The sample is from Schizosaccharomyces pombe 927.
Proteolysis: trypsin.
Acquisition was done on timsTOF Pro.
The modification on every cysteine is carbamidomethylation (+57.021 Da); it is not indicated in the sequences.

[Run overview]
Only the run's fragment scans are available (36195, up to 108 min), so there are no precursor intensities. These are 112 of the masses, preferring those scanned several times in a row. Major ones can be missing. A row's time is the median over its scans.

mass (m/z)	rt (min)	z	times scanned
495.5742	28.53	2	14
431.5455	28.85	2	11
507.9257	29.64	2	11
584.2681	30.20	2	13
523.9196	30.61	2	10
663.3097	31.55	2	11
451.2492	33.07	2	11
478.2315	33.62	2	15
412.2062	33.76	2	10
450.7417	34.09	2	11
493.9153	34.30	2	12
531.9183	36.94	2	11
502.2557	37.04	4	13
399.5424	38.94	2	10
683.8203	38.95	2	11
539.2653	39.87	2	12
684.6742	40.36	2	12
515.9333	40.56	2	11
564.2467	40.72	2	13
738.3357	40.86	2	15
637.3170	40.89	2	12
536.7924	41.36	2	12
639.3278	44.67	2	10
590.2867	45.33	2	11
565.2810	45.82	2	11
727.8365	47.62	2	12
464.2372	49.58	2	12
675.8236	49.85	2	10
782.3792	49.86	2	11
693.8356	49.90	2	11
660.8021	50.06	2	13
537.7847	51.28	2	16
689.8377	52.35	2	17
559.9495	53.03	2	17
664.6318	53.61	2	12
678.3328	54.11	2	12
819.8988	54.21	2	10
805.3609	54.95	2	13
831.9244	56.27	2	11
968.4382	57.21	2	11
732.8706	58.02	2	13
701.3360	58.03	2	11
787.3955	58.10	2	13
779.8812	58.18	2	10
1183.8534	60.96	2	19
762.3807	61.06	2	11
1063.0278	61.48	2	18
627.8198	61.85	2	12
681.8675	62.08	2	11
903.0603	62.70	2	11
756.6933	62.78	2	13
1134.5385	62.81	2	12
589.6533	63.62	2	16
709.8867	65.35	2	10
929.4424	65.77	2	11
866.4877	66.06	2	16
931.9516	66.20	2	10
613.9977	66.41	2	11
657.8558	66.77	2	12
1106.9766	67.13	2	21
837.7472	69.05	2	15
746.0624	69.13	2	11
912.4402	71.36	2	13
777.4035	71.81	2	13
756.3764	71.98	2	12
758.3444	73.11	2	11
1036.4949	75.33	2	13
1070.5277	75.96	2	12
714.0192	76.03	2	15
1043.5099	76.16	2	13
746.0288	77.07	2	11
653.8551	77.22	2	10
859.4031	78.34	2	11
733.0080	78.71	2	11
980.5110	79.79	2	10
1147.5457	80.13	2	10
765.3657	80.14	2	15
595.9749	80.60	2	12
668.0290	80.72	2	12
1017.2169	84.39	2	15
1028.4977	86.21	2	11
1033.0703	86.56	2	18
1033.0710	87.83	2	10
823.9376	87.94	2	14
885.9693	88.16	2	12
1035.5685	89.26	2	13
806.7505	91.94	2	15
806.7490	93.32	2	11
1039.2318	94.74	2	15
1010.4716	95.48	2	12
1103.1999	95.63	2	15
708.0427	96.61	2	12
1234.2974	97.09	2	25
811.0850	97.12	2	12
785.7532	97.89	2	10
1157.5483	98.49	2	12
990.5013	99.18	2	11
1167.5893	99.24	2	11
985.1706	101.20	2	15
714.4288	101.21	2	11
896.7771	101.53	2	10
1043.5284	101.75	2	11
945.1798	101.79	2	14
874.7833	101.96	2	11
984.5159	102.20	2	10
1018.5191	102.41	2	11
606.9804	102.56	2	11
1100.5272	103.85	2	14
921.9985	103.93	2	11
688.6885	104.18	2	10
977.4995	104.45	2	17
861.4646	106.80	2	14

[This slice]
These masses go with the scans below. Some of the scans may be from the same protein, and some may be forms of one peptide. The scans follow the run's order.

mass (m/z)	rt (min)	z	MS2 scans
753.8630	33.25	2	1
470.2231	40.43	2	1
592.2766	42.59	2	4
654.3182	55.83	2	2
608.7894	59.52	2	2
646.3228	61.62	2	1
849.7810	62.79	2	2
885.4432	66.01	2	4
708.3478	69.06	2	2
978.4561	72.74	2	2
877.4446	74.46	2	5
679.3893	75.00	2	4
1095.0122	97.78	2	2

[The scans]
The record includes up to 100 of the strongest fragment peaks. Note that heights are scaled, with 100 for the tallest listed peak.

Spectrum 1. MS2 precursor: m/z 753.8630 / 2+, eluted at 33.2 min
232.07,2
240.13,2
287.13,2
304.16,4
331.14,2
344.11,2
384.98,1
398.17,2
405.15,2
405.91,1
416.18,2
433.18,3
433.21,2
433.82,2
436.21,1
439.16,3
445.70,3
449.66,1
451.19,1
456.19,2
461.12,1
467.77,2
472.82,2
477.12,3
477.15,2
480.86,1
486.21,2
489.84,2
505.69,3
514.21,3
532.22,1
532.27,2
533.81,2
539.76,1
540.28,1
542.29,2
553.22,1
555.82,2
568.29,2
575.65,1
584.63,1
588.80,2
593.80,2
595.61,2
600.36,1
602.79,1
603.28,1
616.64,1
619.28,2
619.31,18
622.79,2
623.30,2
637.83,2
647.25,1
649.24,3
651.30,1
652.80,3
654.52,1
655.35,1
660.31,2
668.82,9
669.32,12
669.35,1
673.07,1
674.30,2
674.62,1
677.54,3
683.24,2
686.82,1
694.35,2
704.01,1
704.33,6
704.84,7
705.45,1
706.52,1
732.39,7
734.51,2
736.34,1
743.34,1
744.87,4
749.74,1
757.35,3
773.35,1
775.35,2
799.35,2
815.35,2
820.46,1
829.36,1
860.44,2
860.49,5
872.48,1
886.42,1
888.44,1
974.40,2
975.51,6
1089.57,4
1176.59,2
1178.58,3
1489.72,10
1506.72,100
Matched peaks:
mz,ion
304.16,y2 +ER
433.21,y3 +E
532.27,y4 +V
619.31,y5 +S
732.39,y6 +L
860.49,y7 +K
975.51,y8 +D
1089.57,y9 +N
1176.59,y10 +S
588.80,y10++
668.82,y11++ +C
704.33,y12++ +A
331.14,b3 +VAC
532.22,b5 +SN
647.25,b6 +D
775.35,b7 +K
287.13,y2-NH3
416.18,y3-NH3
660.31,y11-NH3++
514.21,b5-H2O
744.87,parent-H2O++
1506.72,parent
669.32,y11++ iso1
704.84,y12++ iso1
Possible identities: {"VACSNDKLSVEER": "near certain"}

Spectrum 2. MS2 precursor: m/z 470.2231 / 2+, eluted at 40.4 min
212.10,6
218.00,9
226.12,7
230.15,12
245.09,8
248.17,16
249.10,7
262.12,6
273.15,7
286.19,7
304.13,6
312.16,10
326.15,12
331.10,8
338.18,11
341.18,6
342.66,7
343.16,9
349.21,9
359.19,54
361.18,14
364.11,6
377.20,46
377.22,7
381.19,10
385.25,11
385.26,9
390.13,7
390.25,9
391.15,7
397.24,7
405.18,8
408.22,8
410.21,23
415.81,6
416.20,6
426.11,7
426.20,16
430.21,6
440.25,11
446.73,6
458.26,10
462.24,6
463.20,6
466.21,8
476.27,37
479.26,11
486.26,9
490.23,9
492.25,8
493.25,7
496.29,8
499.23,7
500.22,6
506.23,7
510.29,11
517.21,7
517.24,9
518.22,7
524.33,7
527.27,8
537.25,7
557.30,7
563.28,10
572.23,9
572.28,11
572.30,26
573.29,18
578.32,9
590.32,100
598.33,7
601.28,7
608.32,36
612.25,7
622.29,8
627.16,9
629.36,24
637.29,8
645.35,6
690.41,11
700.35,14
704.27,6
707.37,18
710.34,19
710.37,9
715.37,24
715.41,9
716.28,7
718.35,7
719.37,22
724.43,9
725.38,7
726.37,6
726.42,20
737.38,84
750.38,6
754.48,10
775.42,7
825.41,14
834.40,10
Matched peaks:
mz,ion
377.20,y3 +ETK
476.27,y4 +V
590.32,y5 +N
737.38,y6 +F
230.15,y2-H2O
359.19,y3-H2O
458.26,y4-H2O
572.30,y5-H2O
573.29,y5-NH3
719.37,y6-H2O
343.16,int NVE
490.23,int FNVE
Possible identities: {"DSFNVETK": "near certain"}

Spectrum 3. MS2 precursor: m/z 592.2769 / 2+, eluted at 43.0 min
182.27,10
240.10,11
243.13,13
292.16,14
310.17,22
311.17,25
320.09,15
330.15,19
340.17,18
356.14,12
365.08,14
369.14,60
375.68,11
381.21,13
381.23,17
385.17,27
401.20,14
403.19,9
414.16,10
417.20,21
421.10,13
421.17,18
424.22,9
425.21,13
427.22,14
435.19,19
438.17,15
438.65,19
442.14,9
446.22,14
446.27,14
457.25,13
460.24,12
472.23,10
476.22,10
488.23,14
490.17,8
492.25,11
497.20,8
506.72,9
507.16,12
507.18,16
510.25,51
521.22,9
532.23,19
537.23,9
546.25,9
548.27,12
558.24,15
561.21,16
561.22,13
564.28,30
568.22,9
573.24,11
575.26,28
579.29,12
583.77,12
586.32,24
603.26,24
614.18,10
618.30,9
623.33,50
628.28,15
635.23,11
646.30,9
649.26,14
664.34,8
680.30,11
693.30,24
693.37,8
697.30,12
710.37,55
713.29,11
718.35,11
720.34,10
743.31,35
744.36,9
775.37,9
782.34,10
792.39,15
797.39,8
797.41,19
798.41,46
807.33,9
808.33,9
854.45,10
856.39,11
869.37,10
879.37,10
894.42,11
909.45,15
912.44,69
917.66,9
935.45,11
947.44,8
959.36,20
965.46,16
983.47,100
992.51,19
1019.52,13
Matched peaks:
mz,ion
310.17,y2 +YK
381.21,y3 +A
510.25,y4 +E
623.33,y5 +L
710.37,y6 +S
797.41,y7 +S
912.44,y8 +D
983.47,y9 +A
561.22,b6
492.25,y4-H2O
894.42,y8-H2O
965.46,y9-H2O
369.14,b4-H2O
583.77,parent-NH3++
401.20,int SLEA
417.20,int SSLE
Possible identities: {"EAADSSLEAYK": "near certain"}

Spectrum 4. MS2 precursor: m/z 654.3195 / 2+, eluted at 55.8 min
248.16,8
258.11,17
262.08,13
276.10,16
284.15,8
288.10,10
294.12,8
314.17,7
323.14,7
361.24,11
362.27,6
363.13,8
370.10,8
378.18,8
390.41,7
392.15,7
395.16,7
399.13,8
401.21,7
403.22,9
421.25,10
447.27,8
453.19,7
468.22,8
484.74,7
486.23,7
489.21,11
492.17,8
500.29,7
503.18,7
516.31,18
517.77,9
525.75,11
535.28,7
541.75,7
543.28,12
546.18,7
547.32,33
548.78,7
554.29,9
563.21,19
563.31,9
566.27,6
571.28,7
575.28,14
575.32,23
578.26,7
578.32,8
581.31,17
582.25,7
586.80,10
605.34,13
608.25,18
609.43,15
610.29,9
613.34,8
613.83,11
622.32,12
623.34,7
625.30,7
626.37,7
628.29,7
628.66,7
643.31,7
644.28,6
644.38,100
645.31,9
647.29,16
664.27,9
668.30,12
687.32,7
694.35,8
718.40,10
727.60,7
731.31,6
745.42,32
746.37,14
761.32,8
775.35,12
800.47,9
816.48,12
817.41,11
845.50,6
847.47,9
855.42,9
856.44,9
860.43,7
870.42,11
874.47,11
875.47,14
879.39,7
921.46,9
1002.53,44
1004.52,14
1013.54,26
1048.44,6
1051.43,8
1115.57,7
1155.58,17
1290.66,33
Matched peaks:
mz,ion
361.24,y3 +TIK
547.32,y4 +W
644.38,y5 +P
745.42,y6 +T
874.47,y7 +E
1002.53,y8 +Q
575.28,y9++ +M[Oxidation]
563.21,b5
664.27,b6 +T
1048.44,b9 +PWT
626.37,y5-H2O
543.28,y9-CH4SO++
566.27,y9-H2O++
610.29,y10-NH3++
288.10,b3-H2O
622.32,parent-CH4SO++
363.13,int SM[Oxidation]Q
486.23,int TPWT
Possible identities: {"ASM[Oxidation]QETPWTIK": "near certain"}

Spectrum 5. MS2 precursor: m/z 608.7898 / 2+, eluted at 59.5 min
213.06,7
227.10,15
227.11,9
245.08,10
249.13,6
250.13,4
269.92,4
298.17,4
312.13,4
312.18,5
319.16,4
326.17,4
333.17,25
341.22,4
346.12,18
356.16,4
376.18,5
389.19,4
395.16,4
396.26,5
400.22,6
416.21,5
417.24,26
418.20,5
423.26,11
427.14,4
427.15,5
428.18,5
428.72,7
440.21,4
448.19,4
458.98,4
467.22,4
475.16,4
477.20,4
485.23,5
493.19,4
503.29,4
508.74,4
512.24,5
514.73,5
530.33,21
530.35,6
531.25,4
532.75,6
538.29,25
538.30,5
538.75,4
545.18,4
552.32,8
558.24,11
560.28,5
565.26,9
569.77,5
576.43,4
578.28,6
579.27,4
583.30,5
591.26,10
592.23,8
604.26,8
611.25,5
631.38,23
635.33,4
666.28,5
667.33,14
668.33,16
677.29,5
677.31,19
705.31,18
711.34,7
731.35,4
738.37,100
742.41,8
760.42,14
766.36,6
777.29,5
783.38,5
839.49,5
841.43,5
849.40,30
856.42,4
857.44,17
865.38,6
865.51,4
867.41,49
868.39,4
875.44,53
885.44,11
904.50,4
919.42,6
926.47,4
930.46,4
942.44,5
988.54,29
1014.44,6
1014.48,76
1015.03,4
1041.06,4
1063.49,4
Matched peaks:
mz,ion
538.29,y4
667.33,y5 +E
738.37,y6 +A
867.41,y7 +E
1014.48,y8 +F
849.40,y7-H2O
477.20,int FEAE
Possible identities: {"TTFEAEDLYK": "near certain"}

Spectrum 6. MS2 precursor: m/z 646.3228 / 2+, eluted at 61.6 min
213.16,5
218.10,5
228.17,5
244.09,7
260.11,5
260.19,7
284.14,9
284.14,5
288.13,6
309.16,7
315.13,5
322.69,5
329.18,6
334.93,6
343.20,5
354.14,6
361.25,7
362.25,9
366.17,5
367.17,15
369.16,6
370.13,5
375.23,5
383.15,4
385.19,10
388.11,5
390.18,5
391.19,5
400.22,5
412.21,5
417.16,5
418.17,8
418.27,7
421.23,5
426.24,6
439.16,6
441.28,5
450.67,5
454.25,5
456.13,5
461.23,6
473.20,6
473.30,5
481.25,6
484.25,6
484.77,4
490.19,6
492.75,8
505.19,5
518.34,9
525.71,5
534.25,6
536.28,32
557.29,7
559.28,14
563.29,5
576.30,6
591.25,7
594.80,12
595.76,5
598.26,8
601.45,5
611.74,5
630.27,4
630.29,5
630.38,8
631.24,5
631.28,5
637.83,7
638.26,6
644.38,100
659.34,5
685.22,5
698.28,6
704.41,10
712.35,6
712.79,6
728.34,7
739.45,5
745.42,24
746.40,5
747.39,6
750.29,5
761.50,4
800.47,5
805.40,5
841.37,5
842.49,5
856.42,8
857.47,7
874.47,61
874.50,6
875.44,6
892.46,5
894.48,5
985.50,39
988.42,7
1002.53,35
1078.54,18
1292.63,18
Against scan 4, the neutral mass is about 15.99 Da lighter. The peaks in common include scan 4's y3, y5, y6, y7 and y8.
Matched peaks:
mz,ion
260.19,y2 +IK
361.25,y3 +T
644.38,y5 +PW
322.69,y5++
745.42,y6 +T
874.47,y7 +E
1002.53,y8 +Q
418.17,b4
985.50,y8-NH3
492.75,y8-H2O++
630.27,b6-H2O
631.24,b6-NH3
390.18,a4
490.19,int MQET
Possible identities: {"ASMQETPWTIK": "near certain"}

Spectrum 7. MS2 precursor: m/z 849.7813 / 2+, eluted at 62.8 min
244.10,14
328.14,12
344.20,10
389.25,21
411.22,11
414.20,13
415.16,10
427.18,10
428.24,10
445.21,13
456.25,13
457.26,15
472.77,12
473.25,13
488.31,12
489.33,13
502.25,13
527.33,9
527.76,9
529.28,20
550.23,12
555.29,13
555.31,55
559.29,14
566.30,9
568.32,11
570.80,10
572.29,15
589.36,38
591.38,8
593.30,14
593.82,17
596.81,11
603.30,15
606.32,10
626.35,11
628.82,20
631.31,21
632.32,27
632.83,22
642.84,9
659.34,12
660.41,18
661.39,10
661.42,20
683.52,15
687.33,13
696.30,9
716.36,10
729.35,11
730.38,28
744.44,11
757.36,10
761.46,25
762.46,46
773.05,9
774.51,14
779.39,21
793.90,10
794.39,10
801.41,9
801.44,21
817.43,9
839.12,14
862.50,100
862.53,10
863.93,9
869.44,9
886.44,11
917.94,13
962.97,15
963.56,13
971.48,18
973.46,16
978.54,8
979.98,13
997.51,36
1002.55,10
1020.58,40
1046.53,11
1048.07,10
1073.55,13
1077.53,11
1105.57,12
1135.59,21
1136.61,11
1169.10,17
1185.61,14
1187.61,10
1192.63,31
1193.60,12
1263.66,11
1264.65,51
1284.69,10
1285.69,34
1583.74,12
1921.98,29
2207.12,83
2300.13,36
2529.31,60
Matched peaks: nothing assigned
Possible identities: no confident match

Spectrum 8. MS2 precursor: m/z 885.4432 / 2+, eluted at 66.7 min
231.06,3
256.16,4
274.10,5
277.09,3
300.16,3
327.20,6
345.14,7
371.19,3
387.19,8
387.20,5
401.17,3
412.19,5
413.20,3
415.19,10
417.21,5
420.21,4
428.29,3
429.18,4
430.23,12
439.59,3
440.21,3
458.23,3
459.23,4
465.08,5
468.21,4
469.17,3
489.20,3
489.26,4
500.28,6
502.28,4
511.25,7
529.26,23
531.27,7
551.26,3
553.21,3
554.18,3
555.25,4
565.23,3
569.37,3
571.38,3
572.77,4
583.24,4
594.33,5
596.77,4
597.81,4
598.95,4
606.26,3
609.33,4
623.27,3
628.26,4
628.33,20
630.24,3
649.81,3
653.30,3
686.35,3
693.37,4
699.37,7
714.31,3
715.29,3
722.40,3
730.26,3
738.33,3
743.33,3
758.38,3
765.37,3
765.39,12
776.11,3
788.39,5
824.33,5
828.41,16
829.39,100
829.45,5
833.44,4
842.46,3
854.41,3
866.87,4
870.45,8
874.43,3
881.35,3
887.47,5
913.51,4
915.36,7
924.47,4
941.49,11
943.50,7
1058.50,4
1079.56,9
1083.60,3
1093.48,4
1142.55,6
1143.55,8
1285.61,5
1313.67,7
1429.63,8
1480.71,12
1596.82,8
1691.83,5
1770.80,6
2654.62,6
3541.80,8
Matched peaks:
mz,ion
829.39,y7
1142.55,y10 +AEL
345.14,b4
458.23,b5 +I
529.26,b6 +A
628.33,b7 +V
699.37,b8 +A
828.41,b9 +E
941.49,b10 +L
765.39,y7-CH4SO
924.47,y8-H2O
440.21,b5-H2O
511.25,b6-H2O
430.23,a5
300.16,int DIA
387.19,int ASDI
Possible identities: {"AASDIAVAELPPTDPM[Oxidation]R": "very likely"}

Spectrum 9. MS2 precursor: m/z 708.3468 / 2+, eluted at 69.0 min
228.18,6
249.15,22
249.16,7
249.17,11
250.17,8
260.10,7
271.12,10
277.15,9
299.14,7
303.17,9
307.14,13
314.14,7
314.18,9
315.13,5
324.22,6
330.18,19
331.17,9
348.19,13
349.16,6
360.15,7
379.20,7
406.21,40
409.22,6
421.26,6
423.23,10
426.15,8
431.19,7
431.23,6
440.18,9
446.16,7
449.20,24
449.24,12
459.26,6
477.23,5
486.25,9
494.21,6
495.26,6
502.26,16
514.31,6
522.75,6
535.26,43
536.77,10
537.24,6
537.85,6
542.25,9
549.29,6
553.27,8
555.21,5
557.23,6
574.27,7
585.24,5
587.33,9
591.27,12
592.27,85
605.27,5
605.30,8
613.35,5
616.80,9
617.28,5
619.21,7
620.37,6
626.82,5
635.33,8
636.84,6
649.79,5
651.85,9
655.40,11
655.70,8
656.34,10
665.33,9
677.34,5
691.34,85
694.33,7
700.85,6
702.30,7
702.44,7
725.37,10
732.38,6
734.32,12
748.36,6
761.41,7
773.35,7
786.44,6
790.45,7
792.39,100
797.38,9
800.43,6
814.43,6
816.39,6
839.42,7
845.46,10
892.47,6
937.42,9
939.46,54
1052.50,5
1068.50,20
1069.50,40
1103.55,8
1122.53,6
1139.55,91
Matched peaks:
mz,ion
307.14,y2 +CK
406.21,y3 +V
535.26,y4 +E
592.27,y5 +G
691.34,y6 +V
792.39,y7 +T
939.46,y8 +F
1068.50,y9 +E
1139.55,y10 +A
626.82,y11++ +L
277.15,b2 +YL
348.19,b3 +A
477.23,b4 +E
574.27,y5-H2O
1122.53,y10-NH3
330.18,b3-H2O
249.16,a2
449.24,a4
449.20,int AEFT
Possible identities: {"YLAEFTVGEVCK": "near certain"}

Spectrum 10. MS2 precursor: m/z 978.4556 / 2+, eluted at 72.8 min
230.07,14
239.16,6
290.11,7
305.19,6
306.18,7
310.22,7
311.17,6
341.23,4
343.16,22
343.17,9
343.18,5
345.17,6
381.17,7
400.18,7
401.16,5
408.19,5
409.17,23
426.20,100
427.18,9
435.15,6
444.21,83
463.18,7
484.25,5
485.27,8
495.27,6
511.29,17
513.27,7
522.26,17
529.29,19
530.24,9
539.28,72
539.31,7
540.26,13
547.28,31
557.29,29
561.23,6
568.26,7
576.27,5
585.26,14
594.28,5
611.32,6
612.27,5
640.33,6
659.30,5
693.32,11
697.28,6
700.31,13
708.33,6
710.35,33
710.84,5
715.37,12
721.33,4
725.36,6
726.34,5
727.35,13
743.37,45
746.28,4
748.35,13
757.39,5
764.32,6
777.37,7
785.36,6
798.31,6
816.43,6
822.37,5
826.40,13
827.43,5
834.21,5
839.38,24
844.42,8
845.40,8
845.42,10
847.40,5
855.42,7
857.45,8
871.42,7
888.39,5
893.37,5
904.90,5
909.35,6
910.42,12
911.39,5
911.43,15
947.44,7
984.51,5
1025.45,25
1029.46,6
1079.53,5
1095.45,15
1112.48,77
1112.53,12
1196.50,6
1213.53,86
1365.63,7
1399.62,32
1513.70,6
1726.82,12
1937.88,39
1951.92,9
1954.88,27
Matched peaks:
mz,ion
305.19,y3 +SAK
547.28,y5 +NQ
710.35,y6 +Y
839.38,y7 +E
910.42,y8 +A
1025.45,y9 +D
1112.48,y10 +S
1213.53,y11 +T
1399.62,y12 +W
700.31,y12++
1726.82,y15 +LTL
230.07,b2 +DN
343.16,b3 +L
444.21,b4 +T
557.29,b5 +L
743.37,b6 +W
844.42,b7 +T
693.32,y6-NH3
822.37,y7-NH3
1095.45,y10-NH3
1196.50,y11-NH3
748.35,y13-NH3++
855.42,y15-NH3++
426.20,b4-H2O
427.18,b4-NH3
539.28,b5-H2O
540.26,b5-NH3
725.36,b6-H2O
726.34,b6-NH3
826.40,b7-H2O
1029.46,b9-NH3
816.43,a7
Possible identities: {"DNLTLWTSDAEYNQSAK": "near certain"}

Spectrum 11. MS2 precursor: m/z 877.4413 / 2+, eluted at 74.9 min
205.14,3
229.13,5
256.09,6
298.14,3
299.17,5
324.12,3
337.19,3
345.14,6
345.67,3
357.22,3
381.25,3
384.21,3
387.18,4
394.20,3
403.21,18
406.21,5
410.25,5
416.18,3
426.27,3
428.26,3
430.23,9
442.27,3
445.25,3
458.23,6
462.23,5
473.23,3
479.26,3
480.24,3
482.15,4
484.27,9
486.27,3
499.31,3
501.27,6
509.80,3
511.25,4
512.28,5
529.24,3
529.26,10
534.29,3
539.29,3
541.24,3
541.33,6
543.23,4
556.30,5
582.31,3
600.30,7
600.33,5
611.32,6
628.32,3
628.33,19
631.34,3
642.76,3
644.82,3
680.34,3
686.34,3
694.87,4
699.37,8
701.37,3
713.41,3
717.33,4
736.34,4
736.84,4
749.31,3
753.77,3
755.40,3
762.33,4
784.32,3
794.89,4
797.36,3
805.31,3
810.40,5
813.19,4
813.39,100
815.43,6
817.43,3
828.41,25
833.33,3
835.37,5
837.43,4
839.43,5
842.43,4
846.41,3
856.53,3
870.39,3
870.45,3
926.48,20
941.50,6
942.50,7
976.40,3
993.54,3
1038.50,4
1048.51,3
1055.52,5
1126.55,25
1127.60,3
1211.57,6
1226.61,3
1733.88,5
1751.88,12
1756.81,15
Against scan 8, this peptide measures about 16.00 Da lighter. Shared peaks include scan 8's b4, b5, b6, b7, b8, b9 and b10. Shifted by that mass: that scan's y7 to 813.39, y10 to 1126.55.
Matched peaks:
mz,ion
403.21,y3 +PMR
813.39,y7
926.48,y8 +L
1055.52,y9 +E
1126.55,y10 +A
345.14,b4
458.23,b5 +I
529.26,b6 +A
628.33,b7 +V
699.37,b8 +A
828.41,b9 +E
941.50,b10 +L
1038.50,y9-NH3
511.25,b6-H2O
810.40,b9-H2O
942.50,b10 iso1
Possible identities: {"AASDIAVAELPPTDPMR": "near certain"}

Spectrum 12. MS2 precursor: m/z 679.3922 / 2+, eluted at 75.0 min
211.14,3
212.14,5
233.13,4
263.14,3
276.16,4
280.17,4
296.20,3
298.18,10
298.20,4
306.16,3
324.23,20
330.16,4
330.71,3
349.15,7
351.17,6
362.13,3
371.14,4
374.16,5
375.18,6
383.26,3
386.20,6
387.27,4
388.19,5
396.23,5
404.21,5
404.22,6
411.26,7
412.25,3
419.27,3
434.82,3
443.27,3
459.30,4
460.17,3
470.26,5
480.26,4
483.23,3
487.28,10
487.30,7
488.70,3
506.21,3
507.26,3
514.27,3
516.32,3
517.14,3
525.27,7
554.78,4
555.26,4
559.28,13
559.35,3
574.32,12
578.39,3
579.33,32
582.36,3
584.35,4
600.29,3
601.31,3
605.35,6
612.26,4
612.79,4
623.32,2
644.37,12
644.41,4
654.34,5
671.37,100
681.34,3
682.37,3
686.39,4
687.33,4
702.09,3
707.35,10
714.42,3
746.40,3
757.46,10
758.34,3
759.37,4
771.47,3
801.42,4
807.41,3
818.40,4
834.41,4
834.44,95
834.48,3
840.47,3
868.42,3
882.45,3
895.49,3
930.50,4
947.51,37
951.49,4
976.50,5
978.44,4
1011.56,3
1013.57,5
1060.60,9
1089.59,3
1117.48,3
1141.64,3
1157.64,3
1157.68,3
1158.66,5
Matched peaks:
mz,ion
276.16,y2 +EK
404.22,y3 +Q
574.32,y5 +AV
671.37,y6 +P
834.44,y7 +Y
947.51,y8 +I
1060.60,y9 +L
1157.64,y10 +P
579.33,y10++
298.18,b3 +SLP
411.26,b4 +L
386.20,y3-H2O
654.34,y6-NH3
930.50,y8-NH3
280.17,b3-H2O
324.23,int LPL
396.23,int PAVQ
525.27,int PAVQE
Possible identities: {"SLPLIYPAVQEK": "near certain"}

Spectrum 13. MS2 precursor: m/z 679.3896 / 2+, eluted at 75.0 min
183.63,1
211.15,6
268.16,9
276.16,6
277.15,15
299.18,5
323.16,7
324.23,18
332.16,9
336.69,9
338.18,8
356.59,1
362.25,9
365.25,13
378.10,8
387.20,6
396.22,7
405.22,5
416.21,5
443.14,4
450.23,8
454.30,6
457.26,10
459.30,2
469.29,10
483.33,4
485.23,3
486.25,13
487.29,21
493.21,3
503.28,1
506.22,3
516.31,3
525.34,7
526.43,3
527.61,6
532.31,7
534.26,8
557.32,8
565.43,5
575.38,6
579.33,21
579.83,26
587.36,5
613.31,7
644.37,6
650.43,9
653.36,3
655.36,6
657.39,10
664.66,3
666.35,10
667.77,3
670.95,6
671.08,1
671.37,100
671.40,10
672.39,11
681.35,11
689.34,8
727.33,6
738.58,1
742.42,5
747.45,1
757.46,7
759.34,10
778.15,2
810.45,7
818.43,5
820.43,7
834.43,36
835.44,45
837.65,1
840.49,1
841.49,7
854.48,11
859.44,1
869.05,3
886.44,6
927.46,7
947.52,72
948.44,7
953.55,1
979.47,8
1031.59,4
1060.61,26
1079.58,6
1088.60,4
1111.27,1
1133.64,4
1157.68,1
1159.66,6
Same precursor as scan 12 and at about the same time. The peaks in common include scan 12's y2, y6, y7, y8, y9 and y10++.
Matched peaks:
mz,ion
276.16,y2 +EK
503.28,y4 +VQ
671.37,y6 +PA
834.43,y7 +Y
947.52,y8 +I
1060.61,y9 +L
579.33,y10++ +P
486.25,y4-NH3
653.36,y6-H2O
324.23,int LPL
332.16,int YPA
396.22,int PAVQ
487.29,int PLIY
579.83,y10++ iso1
Possible identities: {"SLPLIYPAVQEK": "near certain"}

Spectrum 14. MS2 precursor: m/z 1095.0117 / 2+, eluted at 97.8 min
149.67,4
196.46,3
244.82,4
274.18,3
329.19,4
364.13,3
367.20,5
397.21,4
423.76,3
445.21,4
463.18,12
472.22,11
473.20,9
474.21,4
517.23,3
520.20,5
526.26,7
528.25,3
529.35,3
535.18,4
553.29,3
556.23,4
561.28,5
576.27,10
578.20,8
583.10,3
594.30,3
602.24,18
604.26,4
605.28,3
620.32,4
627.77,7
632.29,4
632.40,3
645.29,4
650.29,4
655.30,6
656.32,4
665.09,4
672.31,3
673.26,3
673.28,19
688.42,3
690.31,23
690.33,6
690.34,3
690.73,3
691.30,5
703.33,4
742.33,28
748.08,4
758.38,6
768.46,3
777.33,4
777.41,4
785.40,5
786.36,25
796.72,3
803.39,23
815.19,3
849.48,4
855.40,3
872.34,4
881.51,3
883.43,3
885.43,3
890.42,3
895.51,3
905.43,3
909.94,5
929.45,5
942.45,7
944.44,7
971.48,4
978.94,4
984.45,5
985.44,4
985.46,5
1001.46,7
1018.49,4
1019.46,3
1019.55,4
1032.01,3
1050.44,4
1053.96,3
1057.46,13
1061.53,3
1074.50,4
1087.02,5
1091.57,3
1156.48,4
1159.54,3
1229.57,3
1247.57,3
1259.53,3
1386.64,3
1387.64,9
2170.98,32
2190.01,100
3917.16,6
Matched peaks:
mz,ion
397.21,y3 +SYK
526.26,y4 +E
655.30,y5 +E
742.33,y6 +S
855.40,y7 +L
942.45,y8 +S
1057.46,y9 +D
1386.64,y12 +SEL
690.31,b6
803.39,b7 +I
890.42,b8 +S
1019.46,b9 +E
1247.57,b11 +LD
472.22,b4-H2O
473.20,b4-NH3
602.24,b5-NH3
673.28,b6-NH3
785.40,b7-H2O
786.36,b7-NH3
1001.46,b9-H2O
1229.57,b11-H2O
Possible identities: {"QVFDEAISELDSLSEESYK": "near certain"}

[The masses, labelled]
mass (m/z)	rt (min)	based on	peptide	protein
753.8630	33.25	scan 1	VACSNDKLSVEER	rad25
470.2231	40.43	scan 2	DSFNVETK	yip5
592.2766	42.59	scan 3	EAADSSLEAYK	rad25
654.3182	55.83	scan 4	ASM[Oxidation]QETPWTIK	yip5
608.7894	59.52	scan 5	TTFEAEDLYK	yip5
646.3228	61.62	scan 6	ASMQETPWTIK	yip5
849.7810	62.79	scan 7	no label	-
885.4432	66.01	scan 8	AASDIAVAELPPTDPM[Oxidation]R	rad25
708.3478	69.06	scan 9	YLAEFTVGEVCK	rad25
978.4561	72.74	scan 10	DNLTLWTSDAEYNQSAK	rad25
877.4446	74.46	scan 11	AASDIAVAELPPTDPMR	rad25
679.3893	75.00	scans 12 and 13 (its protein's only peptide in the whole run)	SLPLIYPAVQEK	gpi18 (rests on one peptide)
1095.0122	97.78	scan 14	QVFDEAISELDSLSEESYK	rad25

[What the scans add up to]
- Scans 1, 3, 8, 9, 10, 11 and 14: 6 peptides of Checkpoint signal transducer rad25 (rad25, P42657). These scans cover residues 31-43, 132-171, 198-216 and 227-243 of its 270 residues.
- Scans 2, 4, 5 and 6: 3 peptides of Protein YIP5 (yip5, Q9UTD3). These scans cover residues 16-25 and 43-61 of its 249 residues.